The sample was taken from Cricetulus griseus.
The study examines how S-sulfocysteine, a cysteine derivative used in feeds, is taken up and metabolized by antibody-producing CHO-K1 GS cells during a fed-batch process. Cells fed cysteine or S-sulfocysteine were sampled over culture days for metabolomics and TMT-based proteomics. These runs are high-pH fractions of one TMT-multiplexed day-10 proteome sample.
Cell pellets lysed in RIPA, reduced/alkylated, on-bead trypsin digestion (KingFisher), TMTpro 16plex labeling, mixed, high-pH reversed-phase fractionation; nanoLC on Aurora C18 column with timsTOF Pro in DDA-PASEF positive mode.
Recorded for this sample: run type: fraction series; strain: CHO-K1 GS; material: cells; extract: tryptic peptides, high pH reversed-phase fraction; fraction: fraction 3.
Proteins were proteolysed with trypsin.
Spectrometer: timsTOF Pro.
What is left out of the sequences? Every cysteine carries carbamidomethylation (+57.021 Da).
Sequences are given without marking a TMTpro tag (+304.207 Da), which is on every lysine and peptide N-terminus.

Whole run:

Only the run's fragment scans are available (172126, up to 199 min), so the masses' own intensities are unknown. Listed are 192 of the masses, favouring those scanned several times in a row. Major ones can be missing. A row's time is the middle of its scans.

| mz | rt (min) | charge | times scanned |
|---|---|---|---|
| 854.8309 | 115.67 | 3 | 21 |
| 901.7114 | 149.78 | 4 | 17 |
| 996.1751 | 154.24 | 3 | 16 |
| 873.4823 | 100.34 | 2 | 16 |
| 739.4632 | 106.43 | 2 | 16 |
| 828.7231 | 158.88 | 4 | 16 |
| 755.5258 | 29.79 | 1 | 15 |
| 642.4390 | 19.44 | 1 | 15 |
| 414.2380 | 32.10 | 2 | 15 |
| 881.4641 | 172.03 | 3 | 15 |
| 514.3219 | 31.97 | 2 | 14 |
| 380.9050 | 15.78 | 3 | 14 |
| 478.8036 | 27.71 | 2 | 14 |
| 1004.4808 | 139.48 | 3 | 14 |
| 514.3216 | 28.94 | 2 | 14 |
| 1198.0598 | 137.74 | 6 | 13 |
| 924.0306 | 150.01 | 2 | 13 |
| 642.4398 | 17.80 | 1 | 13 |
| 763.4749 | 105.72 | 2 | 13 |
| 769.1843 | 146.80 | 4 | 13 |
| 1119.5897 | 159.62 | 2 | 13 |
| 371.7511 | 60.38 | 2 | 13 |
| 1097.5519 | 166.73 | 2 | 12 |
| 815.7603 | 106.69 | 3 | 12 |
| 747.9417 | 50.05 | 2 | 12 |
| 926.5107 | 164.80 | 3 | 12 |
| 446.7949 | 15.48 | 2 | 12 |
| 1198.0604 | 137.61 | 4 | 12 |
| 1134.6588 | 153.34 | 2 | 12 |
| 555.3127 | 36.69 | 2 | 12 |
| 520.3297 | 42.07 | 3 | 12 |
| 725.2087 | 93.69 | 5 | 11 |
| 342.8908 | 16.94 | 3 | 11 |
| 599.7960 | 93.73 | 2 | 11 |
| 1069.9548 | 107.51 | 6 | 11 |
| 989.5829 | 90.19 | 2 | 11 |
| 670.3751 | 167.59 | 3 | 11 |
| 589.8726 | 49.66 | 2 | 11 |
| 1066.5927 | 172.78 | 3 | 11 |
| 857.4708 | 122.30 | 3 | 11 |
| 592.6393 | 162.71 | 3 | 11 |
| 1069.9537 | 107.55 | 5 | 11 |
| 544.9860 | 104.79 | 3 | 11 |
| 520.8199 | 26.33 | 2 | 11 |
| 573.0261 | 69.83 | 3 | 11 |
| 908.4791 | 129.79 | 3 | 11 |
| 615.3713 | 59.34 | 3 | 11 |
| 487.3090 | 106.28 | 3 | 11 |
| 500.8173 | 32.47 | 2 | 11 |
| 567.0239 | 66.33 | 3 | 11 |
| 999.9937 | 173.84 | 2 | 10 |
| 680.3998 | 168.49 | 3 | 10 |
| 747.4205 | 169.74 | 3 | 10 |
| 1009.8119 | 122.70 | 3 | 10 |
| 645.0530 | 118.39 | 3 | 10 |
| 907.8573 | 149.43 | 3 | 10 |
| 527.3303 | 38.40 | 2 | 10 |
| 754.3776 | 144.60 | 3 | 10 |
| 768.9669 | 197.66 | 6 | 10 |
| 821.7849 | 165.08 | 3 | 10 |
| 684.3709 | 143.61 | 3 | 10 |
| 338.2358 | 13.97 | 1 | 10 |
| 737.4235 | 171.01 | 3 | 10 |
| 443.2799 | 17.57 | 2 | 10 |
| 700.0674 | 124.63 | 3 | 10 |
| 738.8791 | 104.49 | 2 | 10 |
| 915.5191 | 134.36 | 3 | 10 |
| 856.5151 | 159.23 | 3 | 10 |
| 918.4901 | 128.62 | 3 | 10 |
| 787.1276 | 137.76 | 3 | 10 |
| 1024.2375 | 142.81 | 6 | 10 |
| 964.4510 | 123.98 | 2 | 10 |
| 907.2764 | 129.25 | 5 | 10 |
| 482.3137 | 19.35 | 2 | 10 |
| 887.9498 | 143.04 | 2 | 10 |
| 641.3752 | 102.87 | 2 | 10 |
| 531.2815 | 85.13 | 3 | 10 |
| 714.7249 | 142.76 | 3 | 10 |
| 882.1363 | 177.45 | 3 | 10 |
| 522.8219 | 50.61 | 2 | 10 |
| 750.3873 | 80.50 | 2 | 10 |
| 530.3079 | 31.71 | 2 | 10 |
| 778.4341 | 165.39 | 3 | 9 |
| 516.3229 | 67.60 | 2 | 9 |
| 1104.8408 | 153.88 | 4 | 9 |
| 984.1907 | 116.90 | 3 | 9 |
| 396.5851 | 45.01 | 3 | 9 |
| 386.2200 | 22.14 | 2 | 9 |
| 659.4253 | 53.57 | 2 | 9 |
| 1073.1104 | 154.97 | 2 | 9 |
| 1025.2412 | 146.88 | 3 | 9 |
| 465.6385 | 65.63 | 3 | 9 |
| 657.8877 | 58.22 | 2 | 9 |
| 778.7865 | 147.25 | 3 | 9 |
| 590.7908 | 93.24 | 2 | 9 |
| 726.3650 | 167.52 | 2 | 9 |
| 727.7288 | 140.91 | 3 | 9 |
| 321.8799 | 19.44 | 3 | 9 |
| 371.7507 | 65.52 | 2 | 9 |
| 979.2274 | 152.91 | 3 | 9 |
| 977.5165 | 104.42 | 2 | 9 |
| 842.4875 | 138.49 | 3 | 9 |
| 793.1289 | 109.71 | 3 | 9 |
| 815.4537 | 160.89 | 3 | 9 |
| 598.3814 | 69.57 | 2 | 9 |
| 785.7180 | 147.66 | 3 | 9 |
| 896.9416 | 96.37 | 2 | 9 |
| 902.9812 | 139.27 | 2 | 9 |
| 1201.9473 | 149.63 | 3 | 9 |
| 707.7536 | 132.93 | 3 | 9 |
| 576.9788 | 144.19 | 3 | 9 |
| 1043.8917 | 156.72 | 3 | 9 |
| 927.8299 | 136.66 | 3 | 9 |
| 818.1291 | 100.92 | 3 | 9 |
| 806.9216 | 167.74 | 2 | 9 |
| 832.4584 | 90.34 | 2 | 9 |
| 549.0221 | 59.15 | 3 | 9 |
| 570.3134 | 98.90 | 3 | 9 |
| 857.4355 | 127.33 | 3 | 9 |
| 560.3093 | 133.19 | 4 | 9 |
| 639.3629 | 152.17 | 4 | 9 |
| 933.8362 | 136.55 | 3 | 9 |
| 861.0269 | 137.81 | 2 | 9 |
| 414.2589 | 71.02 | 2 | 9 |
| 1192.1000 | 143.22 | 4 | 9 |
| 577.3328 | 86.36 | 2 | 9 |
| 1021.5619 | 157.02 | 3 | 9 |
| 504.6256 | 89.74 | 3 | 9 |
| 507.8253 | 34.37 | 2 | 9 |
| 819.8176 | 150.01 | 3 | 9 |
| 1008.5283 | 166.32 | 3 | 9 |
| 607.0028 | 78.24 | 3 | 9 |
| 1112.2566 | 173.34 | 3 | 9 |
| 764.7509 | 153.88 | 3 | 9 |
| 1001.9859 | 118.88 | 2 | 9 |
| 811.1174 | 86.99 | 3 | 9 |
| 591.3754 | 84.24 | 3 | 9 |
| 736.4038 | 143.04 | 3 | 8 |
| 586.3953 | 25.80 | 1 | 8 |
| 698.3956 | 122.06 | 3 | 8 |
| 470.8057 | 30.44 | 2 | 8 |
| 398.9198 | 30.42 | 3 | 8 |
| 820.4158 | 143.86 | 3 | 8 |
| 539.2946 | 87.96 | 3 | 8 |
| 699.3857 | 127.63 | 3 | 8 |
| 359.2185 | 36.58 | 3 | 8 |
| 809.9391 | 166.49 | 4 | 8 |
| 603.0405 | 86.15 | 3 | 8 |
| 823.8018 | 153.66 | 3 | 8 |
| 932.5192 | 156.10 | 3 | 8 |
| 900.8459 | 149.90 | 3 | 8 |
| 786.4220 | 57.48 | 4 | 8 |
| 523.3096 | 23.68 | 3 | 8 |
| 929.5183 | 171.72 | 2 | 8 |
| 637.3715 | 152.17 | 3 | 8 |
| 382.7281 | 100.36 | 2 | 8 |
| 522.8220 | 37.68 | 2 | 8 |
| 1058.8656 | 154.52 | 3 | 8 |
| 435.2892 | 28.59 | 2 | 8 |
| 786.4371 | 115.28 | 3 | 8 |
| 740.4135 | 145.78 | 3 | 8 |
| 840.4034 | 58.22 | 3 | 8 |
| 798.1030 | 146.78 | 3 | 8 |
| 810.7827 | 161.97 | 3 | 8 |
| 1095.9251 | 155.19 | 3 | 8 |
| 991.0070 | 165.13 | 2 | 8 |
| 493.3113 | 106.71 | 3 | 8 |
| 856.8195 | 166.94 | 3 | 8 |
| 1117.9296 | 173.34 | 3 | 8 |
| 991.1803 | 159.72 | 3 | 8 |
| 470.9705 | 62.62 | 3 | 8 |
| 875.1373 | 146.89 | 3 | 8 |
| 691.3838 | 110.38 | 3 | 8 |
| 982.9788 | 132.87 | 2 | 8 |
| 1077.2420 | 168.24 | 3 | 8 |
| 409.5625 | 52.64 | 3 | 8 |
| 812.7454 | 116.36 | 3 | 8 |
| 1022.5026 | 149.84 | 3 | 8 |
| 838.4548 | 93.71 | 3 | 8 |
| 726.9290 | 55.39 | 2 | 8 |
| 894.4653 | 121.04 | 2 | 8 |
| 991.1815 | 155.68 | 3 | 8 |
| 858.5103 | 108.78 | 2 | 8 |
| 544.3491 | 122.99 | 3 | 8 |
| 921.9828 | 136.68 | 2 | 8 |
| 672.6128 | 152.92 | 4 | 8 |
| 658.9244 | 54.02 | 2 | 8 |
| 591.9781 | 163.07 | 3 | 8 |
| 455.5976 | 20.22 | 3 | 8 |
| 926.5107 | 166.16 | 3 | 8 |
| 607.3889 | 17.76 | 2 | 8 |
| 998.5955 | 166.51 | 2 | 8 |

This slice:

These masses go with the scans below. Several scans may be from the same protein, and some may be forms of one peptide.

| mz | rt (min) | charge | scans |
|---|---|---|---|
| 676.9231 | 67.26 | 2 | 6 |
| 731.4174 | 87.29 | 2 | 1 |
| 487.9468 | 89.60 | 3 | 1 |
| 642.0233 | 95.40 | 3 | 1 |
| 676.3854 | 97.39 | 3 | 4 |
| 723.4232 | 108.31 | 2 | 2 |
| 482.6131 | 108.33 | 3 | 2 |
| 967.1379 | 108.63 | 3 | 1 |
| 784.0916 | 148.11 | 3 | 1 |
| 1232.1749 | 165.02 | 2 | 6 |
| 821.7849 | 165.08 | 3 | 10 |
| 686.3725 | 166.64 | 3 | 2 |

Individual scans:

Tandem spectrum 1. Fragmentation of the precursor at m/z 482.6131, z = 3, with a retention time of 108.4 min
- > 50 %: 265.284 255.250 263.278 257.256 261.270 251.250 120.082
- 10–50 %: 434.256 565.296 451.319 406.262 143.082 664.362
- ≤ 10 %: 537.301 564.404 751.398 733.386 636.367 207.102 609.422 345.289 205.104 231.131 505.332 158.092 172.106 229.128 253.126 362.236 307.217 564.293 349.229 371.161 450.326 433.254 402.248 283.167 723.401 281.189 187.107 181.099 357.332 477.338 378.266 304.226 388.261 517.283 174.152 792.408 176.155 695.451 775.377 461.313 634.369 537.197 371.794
Peaks accounted for:
451.319	y1 +K
564.404	y2 +L
695.451	y3 +M
434.256	b1 +E
565.296	b2 +M
664.362	b3 +V
751.398	b4 +S
733.386	b4-H2O
406.262	a1
537.301	a2
636.367	a3
723.401	a4
Potential peptides:
#1 EMVSMLK (99%)

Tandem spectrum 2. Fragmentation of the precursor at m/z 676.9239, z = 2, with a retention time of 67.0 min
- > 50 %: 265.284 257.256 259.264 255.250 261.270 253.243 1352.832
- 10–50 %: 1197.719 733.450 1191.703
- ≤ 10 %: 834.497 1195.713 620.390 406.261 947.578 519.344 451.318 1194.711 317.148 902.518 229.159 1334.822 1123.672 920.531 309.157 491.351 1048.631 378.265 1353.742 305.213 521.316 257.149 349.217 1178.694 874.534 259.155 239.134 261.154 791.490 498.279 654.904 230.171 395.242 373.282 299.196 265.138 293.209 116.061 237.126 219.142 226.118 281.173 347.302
Peaks accounted for:
451.318	y1 +K
733.450	y4 +GPQ
834.497	y5 +T
947.578	y6 +L
406.261	b1 +T
519.344	b2 +L
620.390	b3 +T
902.518	b6 +GPQ
378.265	a1
491.351	a2
874.534	a6
1352.832	precursor
305.213	whole tag
Potential peptides:
#1 TLTGPQK (90%)

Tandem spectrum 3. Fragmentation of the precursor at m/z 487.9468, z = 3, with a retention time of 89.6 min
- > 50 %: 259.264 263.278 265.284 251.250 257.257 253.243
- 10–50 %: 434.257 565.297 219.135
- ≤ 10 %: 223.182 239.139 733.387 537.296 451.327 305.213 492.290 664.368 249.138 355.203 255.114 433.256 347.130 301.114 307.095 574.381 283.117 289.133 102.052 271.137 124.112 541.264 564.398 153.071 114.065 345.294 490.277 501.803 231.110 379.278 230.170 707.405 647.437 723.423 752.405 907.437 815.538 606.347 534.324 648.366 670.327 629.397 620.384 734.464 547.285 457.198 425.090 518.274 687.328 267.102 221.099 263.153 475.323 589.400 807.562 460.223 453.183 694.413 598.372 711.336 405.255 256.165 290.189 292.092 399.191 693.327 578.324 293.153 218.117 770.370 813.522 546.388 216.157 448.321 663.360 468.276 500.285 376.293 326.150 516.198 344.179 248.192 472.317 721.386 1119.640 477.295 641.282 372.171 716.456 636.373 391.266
Relative to scan 1, this peptide measures about 16.00 Da heavier. The peaks in common include scan 1's b1, b2, b3, y1 and y2.
Peaks accounted for:
451.327	y1 +K
564.398	y2 +L
434.257	b1 +E
565.297	b2 +M
664.368	b3 +V
647.437	y3-CH4SO
694.413	y3-NH3
547.285	b2-H2O
733.387	b4-H2O
537.296	a2
636.373	a3
305.213	whole tag
Potential peptides:
#1 EMVSM(ox)LK (90%)

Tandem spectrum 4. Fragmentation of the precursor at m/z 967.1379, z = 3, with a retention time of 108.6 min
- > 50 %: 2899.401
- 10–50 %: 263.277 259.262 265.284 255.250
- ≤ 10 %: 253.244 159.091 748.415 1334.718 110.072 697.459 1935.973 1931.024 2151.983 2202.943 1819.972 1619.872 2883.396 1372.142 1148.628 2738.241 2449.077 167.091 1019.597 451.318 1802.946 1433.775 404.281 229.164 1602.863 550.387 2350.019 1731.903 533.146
Peaks accounted for:
451.318	y1 +K
550.387	y2 +V
697.459	y3 +F
1019.597	y7
1148.628	y8 +E
1334.718	y10 +GE
1433.775	y11 +V
1619.872	y12 +W
2151.983	y16
404.281	b1 +V
748.415	b5
2202.943	b18
2350.019	b19 +F
2449.077	b20 +V
2899.401	precursor
110.072	Imm-H
159.091	Imm-W
Potential peptides:
#1 VGTGEPCCDWVGEEGAGHFVK (99%)

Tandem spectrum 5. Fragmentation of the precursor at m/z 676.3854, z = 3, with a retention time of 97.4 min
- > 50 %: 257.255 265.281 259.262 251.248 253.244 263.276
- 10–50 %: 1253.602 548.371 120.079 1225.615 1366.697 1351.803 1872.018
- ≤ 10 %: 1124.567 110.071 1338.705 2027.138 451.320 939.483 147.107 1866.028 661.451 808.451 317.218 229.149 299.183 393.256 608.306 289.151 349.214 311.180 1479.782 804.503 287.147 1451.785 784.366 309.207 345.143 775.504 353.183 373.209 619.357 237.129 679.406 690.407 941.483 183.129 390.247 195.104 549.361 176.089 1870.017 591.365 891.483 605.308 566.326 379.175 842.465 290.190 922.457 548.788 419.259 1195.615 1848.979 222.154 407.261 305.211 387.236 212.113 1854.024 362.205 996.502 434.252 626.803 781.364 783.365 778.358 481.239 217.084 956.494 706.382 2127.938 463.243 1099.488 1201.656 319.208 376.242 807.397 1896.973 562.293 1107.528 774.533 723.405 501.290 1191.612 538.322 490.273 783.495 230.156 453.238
Peaks accounted for:
451.320	y1 +K
548.371	y2 +P
661.451	y3 +L
774.533	y4 +L
723.405	b3 +FRD
362.205	b3 2+
939.483	b5 +TD
996.502	b6 +G
1124.567	b7 +Q
1253.602	b8 +E
1366.697	b9 +L
1479.782	b10 +L
591.365	b2-NH3
706.382	b3-NH3
922.457	b5-NH3
1107.528	b7-NH3
1225.615	a8
1451.785	a10
2027.138	precursor
120.079	Imm-F
305.211	whole tag
Potential peptides:
#1 FRDTDGQELLPK (99%)

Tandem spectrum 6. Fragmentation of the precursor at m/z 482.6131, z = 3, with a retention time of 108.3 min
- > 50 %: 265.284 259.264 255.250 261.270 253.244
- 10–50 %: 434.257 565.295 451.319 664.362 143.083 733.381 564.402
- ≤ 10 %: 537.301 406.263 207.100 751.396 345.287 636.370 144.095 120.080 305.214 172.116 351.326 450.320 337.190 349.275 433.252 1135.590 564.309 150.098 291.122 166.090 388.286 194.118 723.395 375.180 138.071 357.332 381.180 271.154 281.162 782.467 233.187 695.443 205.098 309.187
Same precursor as scan 1 and at about the same time. The peaks in common include that scan's b1, b2, b3, b4, y1, y2 and y3.
Peaks accounted for:
451.319	y1 +K
564.402	y2 +L
695.443	y3 +M
782.467	y4 +S
434.257	b1 +E
565.295	b2 +M
664.362	b3 +V
751.396	b4 +S
733.381	b4-H2O
406.263	a1
537.301	a2
636.370	a3
305.214	whole tag
Potential peptides:
#1 EMVSMLK (99%)

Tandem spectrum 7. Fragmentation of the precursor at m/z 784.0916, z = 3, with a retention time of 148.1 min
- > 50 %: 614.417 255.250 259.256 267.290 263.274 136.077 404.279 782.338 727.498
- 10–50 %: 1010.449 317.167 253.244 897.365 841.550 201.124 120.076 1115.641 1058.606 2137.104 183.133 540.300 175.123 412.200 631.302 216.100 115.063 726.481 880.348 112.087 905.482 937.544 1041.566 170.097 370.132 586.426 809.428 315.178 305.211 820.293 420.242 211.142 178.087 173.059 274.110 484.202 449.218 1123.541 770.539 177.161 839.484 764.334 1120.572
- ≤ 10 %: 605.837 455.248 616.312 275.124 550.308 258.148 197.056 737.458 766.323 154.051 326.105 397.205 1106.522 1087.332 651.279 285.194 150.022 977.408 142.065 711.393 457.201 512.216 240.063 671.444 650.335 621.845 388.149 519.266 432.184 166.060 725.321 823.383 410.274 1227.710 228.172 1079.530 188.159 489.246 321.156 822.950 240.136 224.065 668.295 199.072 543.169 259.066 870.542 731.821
Peaks accounted for:
668.295	y5
725.321	y6 +G
782.338	y7 +G
897.365	y8 +D
1010.449	y9 +I
1123.541	y10 +I
404.279	b1 +V
614.417	b3 +PL
727.498	b4 +L
841.550	b5 +N
1227.710	b9
321.156	y2-NH3
449.218	y3-H2O
651.279	y5-NH3
764.334	y7-H2O
880.348	y8-NH3
1106.522	y10-NH3
586.426	a3
112.087	Imm-R-NH3
136.077	Imm-Y
305.211	whole tag
Potential peptides:
#1 VPLLNTGDIIIDGGNSEYR (99%)

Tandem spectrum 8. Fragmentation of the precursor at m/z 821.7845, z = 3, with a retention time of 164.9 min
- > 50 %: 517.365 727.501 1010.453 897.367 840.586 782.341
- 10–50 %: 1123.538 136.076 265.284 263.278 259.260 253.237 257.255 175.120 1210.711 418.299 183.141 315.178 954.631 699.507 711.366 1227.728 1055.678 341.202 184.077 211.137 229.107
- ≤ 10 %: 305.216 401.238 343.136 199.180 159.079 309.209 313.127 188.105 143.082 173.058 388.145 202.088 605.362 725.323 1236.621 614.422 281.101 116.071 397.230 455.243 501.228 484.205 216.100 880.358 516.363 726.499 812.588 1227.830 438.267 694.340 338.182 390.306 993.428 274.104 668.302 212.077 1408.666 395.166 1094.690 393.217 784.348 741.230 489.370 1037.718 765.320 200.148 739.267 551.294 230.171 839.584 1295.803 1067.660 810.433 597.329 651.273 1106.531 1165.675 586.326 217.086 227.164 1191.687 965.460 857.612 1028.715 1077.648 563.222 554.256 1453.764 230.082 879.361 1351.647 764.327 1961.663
Relative to scan 7, this peptide measures about 113.08 Da heavier. Recurring here: scan 7's y5, y6, y7, y8, y9 and y10. Moved by the same mass: scan 7's b1 to 517.365 (b2 here), b3 to 727.501 (b4 here), b4 to 840.586 (b5 here), b5 to 954.631 (b6 here).
Peaks accounted for:
175.120	y1 +R
338.182	y2 +Y
554.256	y4 +SE
668.302	y5 +N
725.323	y6 +G
782.341	y7 +G
897.367	y8 +D
1010.453	y9 +I
1123.538	y10 +I
1236.621	y11 +I
1351.647	y12 +D
1408.666	y13 +G
418.299	b1 +L
517.365	b2 +V
614.422	b3 +P
727.501	b4 +L
840.586	b5 +L
954.631	b6 +N
1055.678	b7 +T
1227.728	b9 +GD
651.273	y5-NH3
764.327	y7-H2O
765.320	y7-NH3
879.361	y8-H2O
993.428	y9-NH3
1094.690	b8-H2O
1210.711	b9-NH3
390.306	a1
489.370	a2
699.507	a4
812.588	a5
216.100	internal NT
274.104	internal TGD
388.145	internal NTGD
136.076	Imm-Y
305.216	whole tag
Potential peptides:
#1 LVPLLNTGDIIIDGGNSEYR (99%)

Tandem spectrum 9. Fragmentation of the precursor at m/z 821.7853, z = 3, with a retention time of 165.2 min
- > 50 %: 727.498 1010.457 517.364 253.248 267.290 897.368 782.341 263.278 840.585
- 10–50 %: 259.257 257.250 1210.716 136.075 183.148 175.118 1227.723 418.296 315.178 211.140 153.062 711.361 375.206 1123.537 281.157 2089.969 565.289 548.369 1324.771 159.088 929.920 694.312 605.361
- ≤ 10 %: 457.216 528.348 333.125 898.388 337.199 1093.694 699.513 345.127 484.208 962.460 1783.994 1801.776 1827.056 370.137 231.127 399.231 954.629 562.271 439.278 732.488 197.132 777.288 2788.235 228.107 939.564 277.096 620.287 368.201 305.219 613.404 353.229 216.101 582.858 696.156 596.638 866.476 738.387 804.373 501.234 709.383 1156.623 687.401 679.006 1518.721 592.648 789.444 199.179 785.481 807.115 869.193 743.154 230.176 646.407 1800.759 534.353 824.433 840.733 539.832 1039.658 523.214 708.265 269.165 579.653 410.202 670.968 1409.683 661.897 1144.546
Same precursor as scan 8 and at about the same time. Shared peaks include that scan's b5, b6, b9, y1, y7, y8, y9 and y10.
Peaks accounted for:
175.118	y1 +R
782.341	y7
897.368	y8 +D
1010.457	y9 +I
1123.537	y10 +I
562.271	y10 2+
418.296	b1 +L
517.364	b2 +V
727.498	b4 +PL
840.585	b5 +L
954.629	b6 +N
1227.723	b9 +TGD
136.075	Imm-Y
Potential peptides:
#1 LVPLLNTGDIIIDGGNSEYR (99%)

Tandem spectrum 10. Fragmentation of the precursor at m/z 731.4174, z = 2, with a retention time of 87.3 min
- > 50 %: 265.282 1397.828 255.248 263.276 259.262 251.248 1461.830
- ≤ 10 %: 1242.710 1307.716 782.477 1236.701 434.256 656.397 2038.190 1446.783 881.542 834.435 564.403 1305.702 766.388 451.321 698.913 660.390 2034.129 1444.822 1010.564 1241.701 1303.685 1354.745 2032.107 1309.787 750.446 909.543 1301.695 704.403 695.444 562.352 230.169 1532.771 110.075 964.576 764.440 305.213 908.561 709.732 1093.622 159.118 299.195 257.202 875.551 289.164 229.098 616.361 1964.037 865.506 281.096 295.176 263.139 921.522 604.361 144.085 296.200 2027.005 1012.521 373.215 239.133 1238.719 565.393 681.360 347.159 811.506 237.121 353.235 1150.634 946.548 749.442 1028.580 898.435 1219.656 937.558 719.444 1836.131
Same neutral mass as scan 3, at another charge, but 2 min earlier. A modification may sit on another residue here, which would move the fragments between the two sites. The peaks in common include scan 3's b1, y1 and y2.
Peaks accounted for:
451.321	y1 +K
564.403	y2 +L
695.444	y3 +M
782.477	y4 +S
881.542	y5 +V
1028.580	y6 +M(ox)
434.256	b1 +E
898.435	b5
964.576	y6-CH4SO
1010.564	y6-H2O
616.361	b3-CH4SO
834.435	b5-CH4SO
1461.830	precursor
305.213	whole tag
Potential peptides:
#1 EM(ox)VSMLK (90%)

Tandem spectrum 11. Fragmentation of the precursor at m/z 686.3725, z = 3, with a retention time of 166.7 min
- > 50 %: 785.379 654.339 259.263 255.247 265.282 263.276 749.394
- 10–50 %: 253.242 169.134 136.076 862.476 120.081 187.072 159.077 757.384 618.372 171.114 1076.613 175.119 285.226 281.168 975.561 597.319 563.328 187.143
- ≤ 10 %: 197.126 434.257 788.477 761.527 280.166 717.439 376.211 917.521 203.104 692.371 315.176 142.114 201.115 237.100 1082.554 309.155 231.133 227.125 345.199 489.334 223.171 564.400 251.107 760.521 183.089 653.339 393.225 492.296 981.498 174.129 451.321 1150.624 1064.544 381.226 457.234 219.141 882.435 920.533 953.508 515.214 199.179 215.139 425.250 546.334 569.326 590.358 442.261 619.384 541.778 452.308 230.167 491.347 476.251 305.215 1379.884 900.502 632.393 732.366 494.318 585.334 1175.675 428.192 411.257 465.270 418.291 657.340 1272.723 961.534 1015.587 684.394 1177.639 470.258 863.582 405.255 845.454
Peaks accounted for:
175.119	y1 +R
393.225	y3 +FA
492.296	y4 +V
563.328	y5 +A
692.371	y6 +E
749.394	y7 +G
862.476	y8 +I
975.561	y9 +L
1076.613	y10 +T
1175.675	y11 +V
1272.723	y12 +P
434.257	b1 +E
597.319	b2 +Y
654.339	b3 +G
785.379	b4 +M
882.435	b5 +P
981.498	b6 +V
1082.554	b7 +T
732.366	y7-NH3
845.454	y8-NH3
1064.544	b7-H2O
569.326	a2
757.384	a4
953.508	a6
411.257	internal PVTL
120.081	Imm-F
136.076	Imm-Y
305.215	whole tag
Potential peptides:
#1 EYGMPVTLIGEAVFAR (99%)

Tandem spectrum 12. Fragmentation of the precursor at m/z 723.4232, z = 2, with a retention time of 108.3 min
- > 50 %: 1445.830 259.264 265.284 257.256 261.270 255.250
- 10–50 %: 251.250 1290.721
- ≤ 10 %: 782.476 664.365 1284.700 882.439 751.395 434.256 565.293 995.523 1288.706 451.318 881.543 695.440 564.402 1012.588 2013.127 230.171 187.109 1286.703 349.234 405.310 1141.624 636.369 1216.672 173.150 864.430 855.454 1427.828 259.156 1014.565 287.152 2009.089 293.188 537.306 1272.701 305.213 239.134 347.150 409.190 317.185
Same neutral mass as scan 1, at another charge and at about the same time. Recurring here: scan 1's b1, b2, b3, b4, y1, y2 and y3.
Peaks accounted for:
451.318	y1 +K
564.402	y2 +L
695.440	y3 +M
782.476	y4 +S
881.543	y5 +V
1012.588	y6 +M
434.256	b1 +E
565.293	b2 +M
664.365	b3 +V
751.395	b4 +S
882.439	b5 +M
995.523	b6 +L
864.430	b5-H2O
537.306	a2
636.369	a3
1445.830	precursor
305.213	whole tag
Potential peptides:
#1 EMVSMLK (90%)

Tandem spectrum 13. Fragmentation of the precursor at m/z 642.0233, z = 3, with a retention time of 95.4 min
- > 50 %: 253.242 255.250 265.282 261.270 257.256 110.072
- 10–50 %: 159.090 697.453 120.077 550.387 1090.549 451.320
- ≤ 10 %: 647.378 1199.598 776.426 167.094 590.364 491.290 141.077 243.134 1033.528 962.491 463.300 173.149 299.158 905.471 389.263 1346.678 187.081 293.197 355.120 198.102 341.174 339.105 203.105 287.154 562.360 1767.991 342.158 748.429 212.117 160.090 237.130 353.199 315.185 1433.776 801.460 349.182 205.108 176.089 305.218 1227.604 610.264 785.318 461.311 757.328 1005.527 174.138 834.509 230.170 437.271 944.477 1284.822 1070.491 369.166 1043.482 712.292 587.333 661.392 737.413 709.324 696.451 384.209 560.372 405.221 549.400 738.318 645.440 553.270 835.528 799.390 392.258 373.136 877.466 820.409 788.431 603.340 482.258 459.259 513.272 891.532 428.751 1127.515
Against scan 4, this peptide measures about 975.34 Da lighter. Shared peaks include that scan's y1, y2, y3 and y11. Moved by the same mass: scan 4's b18 to 1227.604 (b9 here).
Peaks accounted for:
451.320	y1 +K
550.387	y2 +V
697.453	y3 +F
834.509	y4 +H
891.532	y5 +G
1433.776	y11
491.290	b1 +W
590.364	b2 +V
647.378	b3 +G
776.426	b4 +E
905.471	b5 +E
962.491	b6 +G
1033.528	b7 +A
1090.549	b8 +G
1227.604	b9 +H
944.477	b6-H2O
463.300	a1
562.360	a2
748.429	a4
1005.527	a7
342.158	internal GHF
373.136	internal GEEG
110.072	Imm-H
159.090	Imm-W
Potential peptides:
#1 WVGEEGAGHFVK (99%)

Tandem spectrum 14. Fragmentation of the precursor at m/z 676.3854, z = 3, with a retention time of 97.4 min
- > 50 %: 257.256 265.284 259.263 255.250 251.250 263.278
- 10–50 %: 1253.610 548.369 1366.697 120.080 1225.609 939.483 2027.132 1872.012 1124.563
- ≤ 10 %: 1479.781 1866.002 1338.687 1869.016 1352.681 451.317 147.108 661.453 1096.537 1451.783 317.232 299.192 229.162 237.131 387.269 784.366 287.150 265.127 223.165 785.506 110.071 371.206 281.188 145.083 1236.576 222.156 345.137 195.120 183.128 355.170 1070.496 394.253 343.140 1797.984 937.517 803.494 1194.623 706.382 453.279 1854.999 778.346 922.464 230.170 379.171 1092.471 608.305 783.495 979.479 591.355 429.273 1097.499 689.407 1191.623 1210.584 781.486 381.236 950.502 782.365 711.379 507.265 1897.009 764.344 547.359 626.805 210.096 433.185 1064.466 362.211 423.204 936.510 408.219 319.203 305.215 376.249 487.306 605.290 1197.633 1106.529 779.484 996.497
Same precursor as scan 5 and at about the same time. Shared peaks include that scan's b6, b7, b8, b9, b10, y1, y2 and y3.
Peaks accounted for:
451.317	y1 +K
548.369	y2 +P
661.453	y3 +L
362.211	b3 2+ +FRD
939.483	b5 +TD
996.497	b6 +G
1124.563	b7 +Q
1253.610	b8 +E
1366.697	b9 +L
1479.781	b10 +L
591.355	b2-NH3
706.382	b3-NH3
922.464	b5-NH3
979.479	b6-NH3
1236.576	b8-NH3
1225.609	a8
1338.687	a9
1451.783	a10
2027.132	precursor
120.080	Imm-F
305.215	whole tag
Potential peptides:
#1 FRDTDGQELLPK (99%)

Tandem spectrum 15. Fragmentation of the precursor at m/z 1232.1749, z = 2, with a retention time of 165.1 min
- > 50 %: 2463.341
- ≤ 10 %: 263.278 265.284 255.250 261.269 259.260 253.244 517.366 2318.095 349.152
Peaks accounted for:
517.366	b2 +LV
2463.341	precursor
Potential peptides:
#1 LVPLLNTGDIIIDGGNSEYR (60%)

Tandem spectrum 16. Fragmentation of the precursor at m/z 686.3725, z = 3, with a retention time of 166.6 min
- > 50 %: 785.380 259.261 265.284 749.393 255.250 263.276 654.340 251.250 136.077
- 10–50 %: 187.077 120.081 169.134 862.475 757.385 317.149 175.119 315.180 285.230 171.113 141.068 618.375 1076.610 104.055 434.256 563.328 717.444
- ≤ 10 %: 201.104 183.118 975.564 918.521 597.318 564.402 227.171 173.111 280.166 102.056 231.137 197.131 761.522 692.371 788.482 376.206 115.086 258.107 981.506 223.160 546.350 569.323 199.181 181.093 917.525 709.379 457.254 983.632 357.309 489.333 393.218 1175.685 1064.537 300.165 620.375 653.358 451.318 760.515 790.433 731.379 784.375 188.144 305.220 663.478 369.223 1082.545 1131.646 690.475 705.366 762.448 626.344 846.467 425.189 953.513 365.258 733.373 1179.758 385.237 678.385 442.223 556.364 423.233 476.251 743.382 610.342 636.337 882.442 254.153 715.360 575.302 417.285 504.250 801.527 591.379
Same precursor as scan 11 and at about the same time. The peaks in common include that scan's y3, y5, y6, y7, y8, y9, y10 and y11.
Peaks accounted for:
175.119	y1 +R
393.218	y3 +FA
563.328	y5 +AV
692.371	y6 +E
749.393	y7 +G
862.475	y8 +I
975.564	y9 +L
1076.610	y10 +T
1175.685	y11 +V
434.256	b1 +E
597.318	b2 +Y
654.340	b3 +G
785.380	b4 +M
882.442	b5 +P
981.506	b6 +V
1082.545	b7 +T
731.379	y7-H2O
423.233	y8-NH3 2+
636.337	b3-H2O
1064.537	b7-H2O
569.323	a2
626.344	a3
757.385	a4
953.513	a6
258.107	internal GEA
102.056	Imm-E
104.055	Imm-M
120.081	Imm-F
136.077	Imm-Y
Potential peptides:
#1 EYGMPVTLIGEAVFAR (99%)

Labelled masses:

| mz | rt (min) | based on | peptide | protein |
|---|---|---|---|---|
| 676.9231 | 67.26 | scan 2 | TLTGPQK | Pgd |
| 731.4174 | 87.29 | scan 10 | EM(ox)VSMLK | Pgd |
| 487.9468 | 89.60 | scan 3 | EMVSM(ox)LK | Pgd |
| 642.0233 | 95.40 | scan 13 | WVGEEGAGHFVK | Pgd |
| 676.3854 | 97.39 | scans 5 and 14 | FRDTDGQELLPK | Pgd |
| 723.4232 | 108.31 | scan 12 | EMVSMLK | Pgd |
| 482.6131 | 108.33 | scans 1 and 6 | EMVSMLK | Pgd |
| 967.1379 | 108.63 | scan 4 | VGTGEPCCDWVGEEGAGHFVK | Pgd |
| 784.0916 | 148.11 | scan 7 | VPLLNTGDIIIDGGNSEYR | Pgd |
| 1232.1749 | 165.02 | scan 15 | LVPLLNTGDIIIDGGNSEYR (uncertain) | Pgd, if the peptide is right |
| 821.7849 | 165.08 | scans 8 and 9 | LVPLLNTGDIIIDGGNSEYR | Pgd |
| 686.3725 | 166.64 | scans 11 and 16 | EYGMPVTLIGEAVFAR | Pgd |

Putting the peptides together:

- Scans 1, 2, 3, 4, 5, 6, 7, 8, 9, 10, 11, 12, 13, 14 and 16: 8 peptides of 6-phosphogluconate dehydrogenase, decarboxylating (Pgd, A0A8C2LHM0). These scans cover residues 60-66, 88-107, 164-184, 242-253, 273-288 and 303-309 of its 483 residues. Scan 15 may belong here too.